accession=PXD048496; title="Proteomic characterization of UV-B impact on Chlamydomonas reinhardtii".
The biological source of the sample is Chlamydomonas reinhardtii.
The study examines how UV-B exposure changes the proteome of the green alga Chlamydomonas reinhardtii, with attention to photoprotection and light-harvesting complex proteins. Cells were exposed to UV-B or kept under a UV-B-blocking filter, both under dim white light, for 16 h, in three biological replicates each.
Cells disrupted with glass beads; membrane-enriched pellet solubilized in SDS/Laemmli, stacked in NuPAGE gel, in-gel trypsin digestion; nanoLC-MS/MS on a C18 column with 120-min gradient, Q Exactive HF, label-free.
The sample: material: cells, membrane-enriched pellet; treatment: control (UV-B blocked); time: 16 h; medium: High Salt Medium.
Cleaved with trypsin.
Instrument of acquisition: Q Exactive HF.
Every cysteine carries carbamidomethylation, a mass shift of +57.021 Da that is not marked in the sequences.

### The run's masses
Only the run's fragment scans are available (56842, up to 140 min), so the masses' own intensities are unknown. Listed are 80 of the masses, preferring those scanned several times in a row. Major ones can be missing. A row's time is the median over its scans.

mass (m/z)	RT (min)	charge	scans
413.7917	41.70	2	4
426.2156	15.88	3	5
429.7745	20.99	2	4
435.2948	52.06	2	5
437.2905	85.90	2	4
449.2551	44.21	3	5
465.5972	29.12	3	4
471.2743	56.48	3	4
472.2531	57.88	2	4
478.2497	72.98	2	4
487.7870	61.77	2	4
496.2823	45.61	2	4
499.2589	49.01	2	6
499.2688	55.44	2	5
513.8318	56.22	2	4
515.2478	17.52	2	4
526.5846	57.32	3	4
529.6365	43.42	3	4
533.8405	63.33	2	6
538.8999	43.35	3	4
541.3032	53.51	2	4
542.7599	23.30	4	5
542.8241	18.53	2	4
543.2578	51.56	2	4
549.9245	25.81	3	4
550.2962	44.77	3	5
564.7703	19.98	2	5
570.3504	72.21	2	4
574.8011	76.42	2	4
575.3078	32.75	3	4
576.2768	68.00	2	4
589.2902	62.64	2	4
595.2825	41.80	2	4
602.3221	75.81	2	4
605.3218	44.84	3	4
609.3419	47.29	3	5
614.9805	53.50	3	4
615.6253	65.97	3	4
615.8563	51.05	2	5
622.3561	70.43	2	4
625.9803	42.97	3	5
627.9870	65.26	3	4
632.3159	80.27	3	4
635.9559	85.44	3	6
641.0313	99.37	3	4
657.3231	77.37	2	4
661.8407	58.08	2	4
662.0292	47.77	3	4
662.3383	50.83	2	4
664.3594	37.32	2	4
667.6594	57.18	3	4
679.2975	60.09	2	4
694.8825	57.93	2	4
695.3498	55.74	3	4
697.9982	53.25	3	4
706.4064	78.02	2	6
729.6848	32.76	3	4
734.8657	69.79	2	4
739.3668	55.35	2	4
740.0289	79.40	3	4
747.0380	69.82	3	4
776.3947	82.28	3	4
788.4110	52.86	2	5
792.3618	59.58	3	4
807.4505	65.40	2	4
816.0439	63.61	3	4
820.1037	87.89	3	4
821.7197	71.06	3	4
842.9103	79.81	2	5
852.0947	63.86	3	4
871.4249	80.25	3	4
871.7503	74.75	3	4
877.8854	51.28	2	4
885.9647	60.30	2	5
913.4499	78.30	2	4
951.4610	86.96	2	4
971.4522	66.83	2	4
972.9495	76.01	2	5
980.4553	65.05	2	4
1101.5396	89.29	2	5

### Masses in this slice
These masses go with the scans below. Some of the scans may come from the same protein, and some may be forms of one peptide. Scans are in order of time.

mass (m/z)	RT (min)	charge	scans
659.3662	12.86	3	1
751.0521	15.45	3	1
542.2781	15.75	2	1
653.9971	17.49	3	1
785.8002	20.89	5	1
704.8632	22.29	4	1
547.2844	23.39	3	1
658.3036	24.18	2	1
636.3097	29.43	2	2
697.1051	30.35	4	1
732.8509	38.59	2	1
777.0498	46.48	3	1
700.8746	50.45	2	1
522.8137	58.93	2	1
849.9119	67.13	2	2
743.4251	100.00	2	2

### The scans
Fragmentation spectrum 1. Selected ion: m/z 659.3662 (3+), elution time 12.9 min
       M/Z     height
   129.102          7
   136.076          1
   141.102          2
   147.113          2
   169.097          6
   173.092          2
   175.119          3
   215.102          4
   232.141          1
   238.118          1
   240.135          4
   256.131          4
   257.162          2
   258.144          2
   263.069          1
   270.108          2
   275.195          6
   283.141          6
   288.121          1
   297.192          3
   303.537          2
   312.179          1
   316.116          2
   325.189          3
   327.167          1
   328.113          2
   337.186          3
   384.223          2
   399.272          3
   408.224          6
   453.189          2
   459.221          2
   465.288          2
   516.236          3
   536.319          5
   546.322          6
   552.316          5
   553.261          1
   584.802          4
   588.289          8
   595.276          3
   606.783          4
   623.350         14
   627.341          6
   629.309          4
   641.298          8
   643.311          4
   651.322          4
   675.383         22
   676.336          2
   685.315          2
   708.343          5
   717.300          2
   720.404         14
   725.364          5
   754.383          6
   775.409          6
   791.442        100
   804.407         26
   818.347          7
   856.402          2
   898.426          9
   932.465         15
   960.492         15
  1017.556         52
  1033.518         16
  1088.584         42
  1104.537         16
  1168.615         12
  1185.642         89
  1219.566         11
Possible identities:
1. SPAKPAPAAPANLDTEVAKK (0.90)
From: PB1 domain-containing protein (CHLRE_10g430501v5, A0A2K3D9U2)
Peak identities:
- y1+, 147.11
- y9+, 1017.56
- y10+, 1088.58
- y11+, 1185.64
- b3+, 256.13
- b4+, 384.22
- b6+, 552.32
- b7++, 325.19
- b8+, 720.40
- b9+, 791.44
- y1-H2O+, 129.10
- y11-NH3+, 1168.62
- b3-H2O+, 238.12
- b5-H2O++, 232.14
- int. PA-CO, 141.10
- int. PA, 169.10
- int. APA, 240.14
- int. PAN, 283.14
- int. PAK, 297.19
- int. PAPA, 337.19
- int. PAPAA, 408.22
Another precursor seems to contribute: VDATQEESLAQK/2 at m/z 659.83, with b2+ 215.10, y5+ 546.32, y7+ 804.41, y8+ 932.47, y9+ 1033.52

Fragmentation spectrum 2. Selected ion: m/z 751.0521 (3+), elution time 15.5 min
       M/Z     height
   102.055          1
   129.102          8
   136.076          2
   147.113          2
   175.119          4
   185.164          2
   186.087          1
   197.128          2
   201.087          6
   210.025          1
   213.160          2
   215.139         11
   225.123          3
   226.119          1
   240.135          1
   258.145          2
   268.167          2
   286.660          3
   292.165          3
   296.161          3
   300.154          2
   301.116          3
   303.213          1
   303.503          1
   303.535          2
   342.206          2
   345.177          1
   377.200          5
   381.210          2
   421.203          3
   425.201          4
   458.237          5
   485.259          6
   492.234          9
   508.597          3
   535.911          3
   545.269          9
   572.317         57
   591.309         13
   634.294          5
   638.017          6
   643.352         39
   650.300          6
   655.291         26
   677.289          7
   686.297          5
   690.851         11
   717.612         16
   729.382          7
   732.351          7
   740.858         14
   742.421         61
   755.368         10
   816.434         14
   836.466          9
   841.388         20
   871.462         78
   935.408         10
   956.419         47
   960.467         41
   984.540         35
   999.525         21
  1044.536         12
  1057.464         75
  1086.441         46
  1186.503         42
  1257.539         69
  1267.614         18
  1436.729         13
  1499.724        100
Possible identities:
1. YKEAVKECTSALEVAPNSVR (0.99)
From: PB1 domain-containing protein (CHLRE_10g430501v5, A0A2K3D9U2)
Peak identities:
- y1+, 175.12
- y5+, 572.32
- y5++, 286.66
- y6+, 643.35
- y7+, 742.42
- y8+, 871.46
- y9+, 984.54
- y19++, 1044.54
- b2+, 292.17
- b3+, 421.20
- b5+, 591.31
- b5++, 296.16
- b11+, 1267.61
- b11++, 634.29
- b12++, 690.85
- b13++, 755.37
- y4-NH3+, 458.24
- int. VAP, 268.17
- int. EAV, 300.15
- imm(E), 102.06
- imm(Y), 136.08
Another precursor seems to contribute: ELAETDSVYDTEK/2 at m/z 750.34, with y1+ 147.11, y3+ 377.20, y5+ 655.29, y7+ 841.39, y8+ 956.42, y9+ 1057.46, y10+ 1186.50, y11+ 1257.54

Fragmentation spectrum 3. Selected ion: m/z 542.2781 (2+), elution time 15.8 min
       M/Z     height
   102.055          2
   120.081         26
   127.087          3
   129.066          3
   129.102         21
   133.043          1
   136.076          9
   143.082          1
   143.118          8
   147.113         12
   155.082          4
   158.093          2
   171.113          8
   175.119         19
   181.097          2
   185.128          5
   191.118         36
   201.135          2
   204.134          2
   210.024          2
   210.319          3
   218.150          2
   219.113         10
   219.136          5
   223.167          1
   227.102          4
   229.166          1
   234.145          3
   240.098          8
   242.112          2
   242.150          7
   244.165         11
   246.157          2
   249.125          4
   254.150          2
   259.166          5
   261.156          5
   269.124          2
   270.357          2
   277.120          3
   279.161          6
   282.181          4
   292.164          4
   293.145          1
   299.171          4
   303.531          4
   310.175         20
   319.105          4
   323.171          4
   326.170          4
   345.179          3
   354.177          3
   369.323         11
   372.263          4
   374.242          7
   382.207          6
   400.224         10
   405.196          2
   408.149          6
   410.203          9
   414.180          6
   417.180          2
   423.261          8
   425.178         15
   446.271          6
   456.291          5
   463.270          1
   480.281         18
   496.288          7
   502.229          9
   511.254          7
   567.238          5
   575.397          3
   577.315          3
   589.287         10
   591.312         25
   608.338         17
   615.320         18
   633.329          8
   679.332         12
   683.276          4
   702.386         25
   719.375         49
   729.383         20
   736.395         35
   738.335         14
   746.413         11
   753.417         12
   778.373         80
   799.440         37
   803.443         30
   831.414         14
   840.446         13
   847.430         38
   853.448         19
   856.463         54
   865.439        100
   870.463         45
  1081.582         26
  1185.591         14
Possible identities:
1. AFEQQGLYK (0.99)
From: PB1 domain-containing protein (CHLRE_10g430501v5, A0A2K3D9U2)
Peak identities:
- y1+, 147.11
- y2+, 310.18
- y3+, 423.26
- y4+, 480.28
- y5+, 608.34
- y6+, 736.40
- y7+, 865.44
- b2+, 219.11
- y1-H2O+, 129.10
- y2-H2O+, 292.16
- y2-NH3+, 293.15
- y5-NH3+, 591.31
- y6-NH3+, 719.38
- y7-H2O+, 847.43
- a2+, 191.12
- int. QGL, 299.17
- imm(E), 102.06
- imm(F), 120.08
- imm(Y), 136.08

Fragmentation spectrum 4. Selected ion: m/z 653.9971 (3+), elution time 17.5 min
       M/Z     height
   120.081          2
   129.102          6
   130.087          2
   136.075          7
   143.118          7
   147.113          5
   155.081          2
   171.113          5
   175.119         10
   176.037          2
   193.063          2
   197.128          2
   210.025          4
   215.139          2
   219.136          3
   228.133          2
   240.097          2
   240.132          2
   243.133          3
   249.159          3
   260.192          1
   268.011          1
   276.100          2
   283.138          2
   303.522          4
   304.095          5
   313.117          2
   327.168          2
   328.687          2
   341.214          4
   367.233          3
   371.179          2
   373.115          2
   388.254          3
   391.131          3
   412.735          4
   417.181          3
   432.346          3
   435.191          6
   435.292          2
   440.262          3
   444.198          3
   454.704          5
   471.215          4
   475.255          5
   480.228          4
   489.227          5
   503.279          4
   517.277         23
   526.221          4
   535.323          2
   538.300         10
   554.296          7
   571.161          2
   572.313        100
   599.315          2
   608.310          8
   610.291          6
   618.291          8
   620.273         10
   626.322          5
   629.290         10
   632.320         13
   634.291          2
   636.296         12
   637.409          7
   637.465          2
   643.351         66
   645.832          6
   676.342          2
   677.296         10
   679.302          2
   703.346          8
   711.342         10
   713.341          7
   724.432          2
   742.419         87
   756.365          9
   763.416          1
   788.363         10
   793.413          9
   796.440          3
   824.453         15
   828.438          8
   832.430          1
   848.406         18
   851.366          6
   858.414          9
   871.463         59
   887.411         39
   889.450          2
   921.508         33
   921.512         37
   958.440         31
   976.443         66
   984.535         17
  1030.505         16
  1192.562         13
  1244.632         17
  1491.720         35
Relative to scan 2, the neutral mass is about 291.16 Da lighter. Shared peaks include that scan's y1+, y5+, y6+, y7+, y8+ and y9+. Moved by the same mass: scan 2's b11+ to 976.44 (b9+ here).
Possible identities:
1. EAVKECTSALEVAPNSVR (0.90)
From: PB1 domain-containing protein (CHLRE_10g430501v5, A0A2K3D9U2)
Peak identities:
- y1+, 175.12
- y5+, 572.31
- y6+, 643.35
- y7+, 742.42
- y8+, 871.46
- y9+, 984.54
- b9+, 976.44
- y6-NH3+, 626.32
- b8-H2O++, 444.20
- int. AV-CO, 143.12
- int. AV, 171.11
- int. LE-CO, 215.14
- int. LE, 243.13
- int. APN, 283.14
- int. ECT-H2O, 373.12
- int. ECT, 391.13

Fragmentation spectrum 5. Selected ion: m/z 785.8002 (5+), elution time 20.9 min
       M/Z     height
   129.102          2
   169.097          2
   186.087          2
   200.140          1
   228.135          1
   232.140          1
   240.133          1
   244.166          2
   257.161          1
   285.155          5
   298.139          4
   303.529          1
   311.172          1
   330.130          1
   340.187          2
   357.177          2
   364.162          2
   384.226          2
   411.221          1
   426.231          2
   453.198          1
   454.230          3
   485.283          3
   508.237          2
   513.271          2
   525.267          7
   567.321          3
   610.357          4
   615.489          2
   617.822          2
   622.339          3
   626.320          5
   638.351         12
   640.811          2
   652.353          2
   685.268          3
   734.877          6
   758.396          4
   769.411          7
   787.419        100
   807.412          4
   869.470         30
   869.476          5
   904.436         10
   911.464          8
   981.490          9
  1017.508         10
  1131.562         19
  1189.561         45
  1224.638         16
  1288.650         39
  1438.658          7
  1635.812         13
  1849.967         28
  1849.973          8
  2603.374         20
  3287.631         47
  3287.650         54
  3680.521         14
Possible identities:
1. APELNIPAEEEEPAKEEAKPAAAAAAAKEEPAAEEKPK (0.90)
From: PB1 domain-containing protein (CHLRE_10g430501v5, A0A2K3D9U2)
Peak identities:
- y2+, 244.17
- y8+, 869.47
- y14++, 734.88
- y19+, 1849.97
- y26+, 2603.37
- y27+++, 911.46
- y32+, 3287.63
- b2+, 169.10
- b3+, 298.14
- b4+, 411.22
- b5+, 525.27
- b6+, 638.35
- y1-H2O+, 129.10
- y8-H2O++, 426.23
- y9-NH3+, 981.49
- y32-NH3++, 1635.81
- b5-NH3+, 508.24
- a6+, 610.36
- int. PAA, 240.13
- int. AAAA, 285.16
- int. PAAA, 311.17
- int. AEE, 330.13
- int. PEL, 340.19
- int. ELN, 357.18
- int. PELN, 454.23
- int. PAEEEE, 685.27

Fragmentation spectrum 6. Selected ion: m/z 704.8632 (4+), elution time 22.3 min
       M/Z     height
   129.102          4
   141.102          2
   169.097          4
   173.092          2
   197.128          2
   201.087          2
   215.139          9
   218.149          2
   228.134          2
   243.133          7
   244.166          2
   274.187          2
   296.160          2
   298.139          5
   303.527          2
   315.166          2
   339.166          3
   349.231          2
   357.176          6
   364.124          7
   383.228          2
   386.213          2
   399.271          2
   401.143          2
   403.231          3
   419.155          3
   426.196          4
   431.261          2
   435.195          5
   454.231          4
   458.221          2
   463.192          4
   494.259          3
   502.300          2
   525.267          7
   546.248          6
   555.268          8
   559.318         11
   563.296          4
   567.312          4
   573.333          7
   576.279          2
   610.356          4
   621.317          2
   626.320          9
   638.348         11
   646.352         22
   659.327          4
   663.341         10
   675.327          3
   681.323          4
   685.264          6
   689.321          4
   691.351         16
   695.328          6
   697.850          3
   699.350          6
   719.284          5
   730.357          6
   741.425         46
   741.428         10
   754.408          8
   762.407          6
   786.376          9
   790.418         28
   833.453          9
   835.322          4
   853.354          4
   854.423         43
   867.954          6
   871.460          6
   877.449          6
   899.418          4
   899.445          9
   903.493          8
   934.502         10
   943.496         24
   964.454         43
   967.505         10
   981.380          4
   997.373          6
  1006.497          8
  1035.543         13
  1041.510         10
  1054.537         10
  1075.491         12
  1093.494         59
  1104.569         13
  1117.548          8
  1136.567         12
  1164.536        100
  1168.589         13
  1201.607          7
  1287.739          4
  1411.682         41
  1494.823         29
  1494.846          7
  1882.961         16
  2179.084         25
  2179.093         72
Relative to scan 5, this peptide measures about 1108.54 Da lighter. Shared peaks include scan 5's b2+, b3+, b5+ and b6+. Moved by the same mass: that scan's y19+ to 741.43 (y9+ here), y26+ to 1494.82 (y16+ here), y32+ to 2179.08 (y22+ here).
Possible identities:
1. APELNIPAEEEEPAKEEAKPAAAAAAAK (0.90)
From: PB1 domain-containing protein (CHLRE_10g430501v5, A0A2K3D9U2)
Peak identities:
- y2+, 218.15
- y5+, 431.26
- y6+, 502.30
- y7+, 573.33
- y9+, 741.43
- y16+, 1494.82
- y21++, 1041.51
- y22+, 2179.08
- b2+, 169.10
- b3+, 298.14
- b5+, 525.27
- b6+, 638.35
- y1-H2O+, 129.10
- y18-H2O++, 867.95
- b6-NH3+, 621.32
- a2+, 141.10
- a6+, 610.36
Another precursor seems to contribute: TATTTTAVSGVWSK/2 at m/z 705.37, with b2+ 173.09, y6+ 663.34, y8+ 833.45, y9+ 934.50, y10+ 1035.54

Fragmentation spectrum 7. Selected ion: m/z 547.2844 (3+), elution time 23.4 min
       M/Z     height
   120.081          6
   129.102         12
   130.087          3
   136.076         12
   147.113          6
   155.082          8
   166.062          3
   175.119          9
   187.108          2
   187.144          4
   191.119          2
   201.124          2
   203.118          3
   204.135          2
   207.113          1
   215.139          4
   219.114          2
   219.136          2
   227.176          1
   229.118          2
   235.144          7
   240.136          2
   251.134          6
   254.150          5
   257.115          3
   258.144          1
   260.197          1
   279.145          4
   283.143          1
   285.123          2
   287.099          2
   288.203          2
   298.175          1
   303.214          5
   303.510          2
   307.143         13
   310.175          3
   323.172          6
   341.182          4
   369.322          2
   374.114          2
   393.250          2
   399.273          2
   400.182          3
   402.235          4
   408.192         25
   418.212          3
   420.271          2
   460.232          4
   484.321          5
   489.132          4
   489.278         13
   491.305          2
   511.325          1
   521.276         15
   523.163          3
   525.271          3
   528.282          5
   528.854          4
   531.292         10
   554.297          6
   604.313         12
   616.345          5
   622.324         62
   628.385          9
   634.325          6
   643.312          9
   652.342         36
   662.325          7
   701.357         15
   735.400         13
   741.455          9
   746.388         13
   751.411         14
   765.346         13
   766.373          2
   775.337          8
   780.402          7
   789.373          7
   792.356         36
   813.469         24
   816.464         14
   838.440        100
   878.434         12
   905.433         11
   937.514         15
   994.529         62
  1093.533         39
Possible identities:
1. YVDKNGDLITLTCK (0.99)
From: PB1 domain-containing protein (CHLRE_10g430501v5, A0A2K3D9U2)
Peak identities:
- y1+, 147.11
- y2+, 307.14
- y3+, 408.19
- y4+, 521.28
- y5+, 622.32
- y6+, 735.40
- b7+, 792.36
- b8+, 905.43
- y1-H2O+, 129.10
- y1-NH3+, 130.09
- y5-H2O+, 604.31
- a2+, 235.14
- int. NGD, 287.10
- int. NGDL, 400.18
- imm(Y), 136.08

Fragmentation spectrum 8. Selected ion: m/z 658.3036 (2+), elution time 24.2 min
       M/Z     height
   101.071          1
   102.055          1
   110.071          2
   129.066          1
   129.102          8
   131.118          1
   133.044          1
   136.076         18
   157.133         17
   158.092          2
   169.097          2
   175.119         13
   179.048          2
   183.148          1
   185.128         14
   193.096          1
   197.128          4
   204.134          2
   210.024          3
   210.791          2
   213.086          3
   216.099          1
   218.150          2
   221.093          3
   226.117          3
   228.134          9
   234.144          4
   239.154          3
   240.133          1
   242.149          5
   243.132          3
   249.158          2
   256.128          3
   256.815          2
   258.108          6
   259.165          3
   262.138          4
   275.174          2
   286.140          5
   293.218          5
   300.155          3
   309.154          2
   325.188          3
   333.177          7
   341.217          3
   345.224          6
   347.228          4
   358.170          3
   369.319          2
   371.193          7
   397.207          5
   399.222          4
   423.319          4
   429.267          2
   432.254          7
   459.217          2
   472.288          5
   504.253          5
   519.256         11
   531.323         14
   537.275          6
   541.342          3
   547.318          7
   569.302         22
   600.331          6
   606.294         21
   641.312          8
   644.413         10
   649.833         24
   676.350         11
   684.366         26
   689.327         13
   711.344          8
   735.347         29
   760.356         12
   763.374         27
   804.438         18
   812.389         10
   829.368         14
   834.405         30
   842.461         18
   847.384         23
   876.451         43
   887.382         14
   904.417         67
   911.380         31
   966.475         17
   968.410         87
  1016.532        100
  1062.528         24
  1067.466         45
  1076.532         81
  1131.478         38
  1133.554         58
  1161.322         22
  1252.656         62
Possible identities:
1. ALYGSAM[Oxidation]SWADK (0.99)
From: PB1 domain-containing protein (CHLRE_10g430501v5, A0A2K3D9U2)
Peak identities:
- y2+, 262.14
- y3+, 333.18
- y4+, 519.26
- y5+, 606.29
- y8+, 911.38
- y9+, 968.41
- y10+, 1131.48
- b2+, 185.13
- y1-H2O+, 129.10
- y6-CH4SO+, 689.33
- y9-CH4SO+, 904.42
- a2+, 157.13
- imm(Y), 136.08

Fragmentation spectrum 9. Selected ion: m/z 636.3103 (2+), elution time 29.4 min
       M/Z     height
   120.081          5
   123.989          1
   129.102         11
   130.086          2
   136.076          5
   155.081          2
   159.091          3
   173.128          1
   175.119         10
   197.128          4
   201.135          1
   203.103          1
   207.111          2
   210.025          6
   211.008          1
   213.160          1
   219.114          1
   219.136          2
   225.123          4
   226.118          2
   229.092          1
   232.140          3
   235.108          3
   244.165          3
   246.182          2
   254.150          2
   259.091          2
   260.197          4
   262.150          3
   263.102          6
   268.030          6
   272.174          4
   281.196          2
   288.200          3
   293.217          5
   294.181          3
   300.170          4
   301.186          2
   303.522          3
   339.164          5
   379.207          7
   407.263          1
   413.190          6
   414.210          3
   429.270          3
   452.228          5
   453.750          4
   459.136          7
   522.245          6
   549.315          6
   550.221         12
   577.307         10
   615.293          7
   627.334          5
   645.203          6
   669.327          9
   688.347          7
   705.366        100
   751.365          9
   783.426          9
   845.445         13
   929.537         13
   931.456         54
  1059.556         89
Possible identities:
1. [Gln->pyro-Glu]-QLNNNPGTAFGR (0.99)
From: RRM domain-containing protein (CHLRE_02g104650v5, A0A2K3E2H4)
Peak identities:
- y1+, 175.12
- y2+, 232.14
- y3+, 379.21
- y7+, 705.37
- b2+, 225.12
- b3+, 339.16
- b2-H2O+, 207.11
- b5-NH3+, 550.22
- a2+, 197.13
- imm(F), 120.08

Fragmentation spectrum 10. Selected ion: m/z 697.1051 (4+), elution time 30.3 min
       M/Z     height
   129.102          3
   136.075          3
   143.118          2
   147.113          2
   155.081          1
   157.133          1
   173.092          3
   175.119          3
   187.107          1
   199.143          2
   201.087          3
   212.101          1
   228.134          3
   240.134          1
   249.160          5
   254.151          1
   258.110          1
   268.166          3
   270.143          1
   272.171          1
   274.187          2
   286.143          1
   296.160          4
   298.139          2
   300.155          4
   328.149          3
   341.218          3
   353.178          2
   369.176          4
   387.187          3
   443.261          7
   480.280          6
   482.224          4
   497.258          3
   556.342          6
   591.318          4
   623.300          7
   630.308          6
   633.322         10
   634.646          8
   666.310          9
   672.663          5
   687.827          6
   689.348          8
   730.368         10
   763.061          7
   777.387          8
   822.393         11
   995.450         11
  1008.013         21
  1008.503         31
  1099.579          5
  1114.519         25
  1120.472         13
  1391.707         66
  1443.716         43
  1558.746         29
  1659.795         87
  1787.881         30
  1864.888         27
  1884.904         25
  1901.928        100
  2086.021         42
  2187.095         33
Possible identities:
1. EALADVTAINKTDLASPETQEQERR (0.90)
From: PB1 domain-containing protein (CHLRE_10g430501v5, A0A2K3D9U2)
Peak identities:
- y1+, 175.12
- y10++, 630.31
- y12+, 1443.72
- y13+, 1558.75
- y14+, 1659.80
- y15+, 1787.88
- y16+, 1901.93
- y16+++, 634.65
- y17++, 1008.01
- y19+, 2187.10
- b2+, 201.09
- y16-NH3+, 1884.90
- b3-H2O+, 296.16
- b5-H2O+, 482.22
- a2+, 173.09
- int. IN, 228.13
- int. QE, 258.11
- int. LAD, 300.16
- int. PET, 328.15
- int. ADVT, 387.19

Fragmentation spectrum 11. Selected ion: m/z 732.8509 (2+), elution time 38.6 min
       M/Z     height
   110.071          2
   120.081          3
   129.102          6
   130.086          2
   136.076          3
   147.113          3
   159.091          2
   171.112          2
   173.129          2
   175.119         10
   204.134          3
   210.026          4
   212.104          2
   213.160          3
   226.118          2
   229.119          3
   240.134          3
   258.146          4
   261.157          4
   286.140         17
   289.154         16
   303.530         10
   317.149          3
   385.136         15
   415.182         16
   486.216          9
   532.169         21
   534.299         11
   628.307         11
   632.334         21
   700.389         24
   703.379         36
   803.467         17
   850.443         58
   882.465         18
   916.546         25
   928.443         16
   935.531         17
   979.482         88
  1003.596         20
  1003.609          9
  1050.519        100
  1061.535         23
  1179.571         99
Possible identities:
1. [Formyl]-SAVEAEFAEAEKR (0.85)
From: PB1 domain-containing protein (CHLRE_10g430501v5, A0A2K3D9U2)
Peak identities:
- y1+, 175.12
- y5+, 632.33
- y6+, 703.38
- y7+, 850.44
- y8+, 979.48
- y9+, 1050.52
- y10+, 1179.57
- b3+, 286.14
- b4+, 415.18
- b5+, 486.22
- a3+, 258.15
- int. AV, 171.11
- int. VE, 229.12
- imm(F), 120.08

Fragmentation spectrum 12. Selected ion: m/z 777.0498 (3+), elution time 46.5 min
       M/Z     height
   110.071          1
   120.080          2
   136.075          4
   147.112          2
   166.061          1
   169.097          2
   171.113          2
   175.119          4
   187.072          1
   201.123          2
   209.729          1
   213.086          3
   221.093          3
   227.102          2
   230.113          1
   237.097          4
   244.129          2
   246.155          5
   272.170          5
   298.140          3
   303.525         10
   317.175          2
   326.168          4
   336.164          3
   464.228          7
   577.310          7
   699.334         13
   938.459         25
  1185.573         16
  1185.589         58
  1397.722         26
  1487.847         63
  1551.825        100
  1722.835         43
Possible identities:
1. YGVSSLPDLPDPNKEAEEAAAR (0.90)
From: RRM domain-containing protein (CHLRE_16g672150v5, A0A2K3CVN9)
Peak identities:
- y1+, 175.12
- y2+, 246.16
- y11+, 1185.59
- y13++, 699.33
- y16+, 1722.84
- b2+, 221.09
- int. GVS, 244.13
- imm(Y), 136.08

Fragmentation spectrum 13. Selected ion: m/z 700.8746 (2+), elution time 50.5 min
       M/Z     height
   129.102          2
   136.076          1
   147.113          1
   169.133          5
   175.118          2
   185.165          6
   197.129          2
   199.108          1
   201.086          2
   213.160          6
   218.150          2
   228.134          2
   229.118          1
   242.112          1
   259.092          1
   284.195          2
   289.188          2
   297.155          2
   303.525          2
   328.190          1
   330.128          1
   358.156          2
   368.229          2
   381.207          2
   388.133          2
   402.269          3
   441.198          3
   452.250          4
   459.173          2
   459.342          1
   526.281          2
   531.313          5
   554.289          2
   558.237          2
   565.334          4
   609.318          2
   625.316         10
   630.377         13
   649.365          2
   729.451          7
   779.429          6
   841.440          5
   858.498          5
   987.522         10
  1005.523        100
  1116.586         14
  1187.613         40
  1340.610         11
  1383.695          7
Possible identities:
1. AGAPVPEDVLAYAK (0.99)
From: Light-harvesting complex stress-related protein 1, chloroplastic (LHCSR1, P93664)
Peak identities:
- y1+, 147.11
- y2+, 218.15
- y4+, 452.25
- y5+, 565.33
- y7+, 779.43
- y9+, 1005.52
- b4+, 297.16
- y1-H2O+, 129.10
- int. PV-CO, 169.13
- int. PV, 197.13
- int. VPED, 441.20
- int. PEDVLA, 625.32
- imm(Y), 136.08
Another precursor seems to contribute: VLAEEEVVELAAK/2 at m/z 700.39, with b2+ 213.16, b3+ 284.20, y3+ 289.19, y4+ 402.27, y5+ 531.31, y6+ 630.38, y7+ 729.45, y8+ 858.50, y11+ 1187.61

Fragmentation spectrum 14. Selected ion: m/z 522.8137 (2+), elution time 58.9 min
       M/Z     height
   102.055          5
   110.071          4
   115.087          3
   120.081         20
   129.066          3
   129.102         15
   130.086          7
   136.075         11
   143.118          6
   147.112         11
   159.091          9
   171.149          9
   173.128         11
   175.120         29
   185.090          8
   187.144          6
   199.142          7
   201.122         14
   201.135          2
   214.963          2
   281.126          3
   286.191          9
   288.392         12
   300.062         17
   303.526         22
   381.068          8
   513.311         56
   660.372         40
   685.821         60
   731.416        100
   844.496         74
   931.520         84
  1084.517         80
Possible identities:
1. ISLAFPQIR (0.99)
From: MPN domain-containing protein (CHLRE_11g475400v5, A0A2K3D8A8)
Peak identities:
- y1+, 175.12
- y4+, 513.31
- y5+, 660.37
- y6+, 731.42
- y7+, 844.50
- y8+, 931.52
- b2+, 201.12
- a2+, 173.13
- imm(F), 120.08

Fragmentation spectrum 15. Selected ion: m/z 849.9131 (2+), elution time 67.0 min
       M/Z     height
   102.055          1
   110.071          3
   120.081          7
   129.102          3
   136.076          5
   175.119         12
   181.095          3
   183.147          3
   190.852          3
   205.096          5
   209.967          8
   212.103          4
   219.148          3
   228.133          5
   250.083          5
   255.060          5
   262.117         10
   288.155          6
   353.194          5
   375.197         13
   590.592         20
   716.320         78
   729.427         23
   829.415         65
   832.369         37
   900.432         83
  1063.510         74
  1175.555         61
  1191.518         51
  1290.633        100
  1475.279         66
Possible identities:
1. GFGFVQYALPEDAER (0.99)
From: RRM domain-containing protein (CHLRE_02g104650v5, A0A2K3E2H4)
Peak identities:
- y1+, 175.12
- y3+, 375.20
- y6+, 716.32
- y7+, 829.42
- y8+, 900.43
- y9+, 1063.51
- y11+, 1290.63
- b2+, 205.10
- b3+, 262.12
- int. VQ, 228.13
- imm(E), 102.06
- imm(F), 120.08
- imm(Y), 136.08

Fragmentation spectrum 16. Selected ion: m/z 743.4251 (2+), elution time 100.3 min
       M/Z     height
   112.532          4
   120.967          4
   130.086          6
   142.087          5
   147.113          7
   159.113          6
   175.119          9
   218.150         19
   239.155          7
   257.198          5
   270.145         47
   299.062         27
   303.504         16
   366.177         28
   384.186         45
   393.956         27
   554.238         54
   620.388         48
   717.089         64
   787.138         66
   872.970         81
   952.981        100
Possible identities:
1. [Formyl]-LQNLLQQGVFVAK (0.85)
From: PB1 domain-containing protein (CHLRE_10g430501v5, A0A2K3D9U2)
Peak identities:
- y1+, 147.11
- y2+, 218.15
- b1+, 142.09
- b2+, 270.15
- b3+, 384.19
- y1-NH3+, 130.09
- b3-H2O+, 366.18

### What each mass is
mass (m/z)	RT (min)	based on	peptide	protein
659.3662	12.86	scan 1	SPAKPAPAAPANLDTEVAKK	PB1 domain-containing protein (A0A2K3D9U2)
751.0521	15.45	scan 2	YKEAVKECTSALEVAPNSVR	PB1 domain-containing protein (A0A2K3D9U2)
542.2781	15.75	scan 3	AFEQQGLYK	PB1 domain-containing protein (A0A2K3D9U2)
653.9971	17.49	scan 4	EAVKECTSALEVAPNSVR	PB1 domain-containing protein (A0A2K3D9U2)
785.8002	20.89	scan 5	APELNIPAEEEEPAKEEAKPAAAAAAAKEEPAAEEKPK	PB1 domain-containing protein (A0A2K3D9U2)
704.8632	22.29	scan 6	APELNIPAEEEEPAKEEAKPAAAAAAAK	PB1 domain-containing protein (A0A2K3D9U2)
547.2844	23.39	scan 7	YVDKNGDLITLTCK	PB1 domain-containing protein (A0A2K3D9U2)
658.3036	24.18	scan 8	ALYGSAM[Oxidation]SWADK	PB1 domain-containing protein (A0A2K3D9U2)
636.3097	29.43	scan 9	[Gln->pyro-Glu]-QLNNNPGTAFGR	RRM domain-containing protein (A0A2K3E2H4)
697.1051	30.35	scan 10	EALADVTAINKTDLASPETQEQERR	PB1 domain-containing protein (A0A2K3D9U2)
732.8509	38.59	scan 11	[Formyl]-SAVEAEFAEAEKR	PB1 domain-containing protein (A0A2K3D9U2)
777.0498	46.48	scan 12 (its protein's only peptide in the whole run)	YGVSSLPDLPDPNKEAEEAAAR	RRM domain-containing protein (A0A2K3CVN9) (rests on one peptide)
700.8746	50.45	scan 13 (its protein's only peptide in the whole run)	AGAPVPEDVLAYAK	LHCSR1 (rests on one peptide)
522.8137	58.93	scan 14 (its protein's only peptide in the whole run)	ISLAFPQIR	MPN domain-containing protein (A0A2K3D8A8) (rests on one peptide)
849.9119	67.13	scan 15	GFGFVQYALPEDAER	RRM domain-containing protein (A0A2K3E2H4)
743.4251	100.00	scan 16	[Formyl]-LQNLLQQGVFVAK	PB1 domain-containing protein (A0A2K3D9U2)

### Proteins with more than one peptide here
- Scans 1, 2, 3, 4, 5, 6, 7, 8, 10, 11 and 16: 11 peptides of PB1 domain-containing protein (CHLRE_10g430501v5, A0A2K3D9U2). These scans cover residues 8-27, 82-101, 109-142, 188-200, 239-252, 435-447, 535-546 and 639-676 of its 690 residues.
- Scans 9 and 15: 2 peptides of RRM domain-containing protein (CHLRE_02g104650v5, A0A2K3E2H4). These scans cover residues 56-70 and 815-826 of its 1185 residues.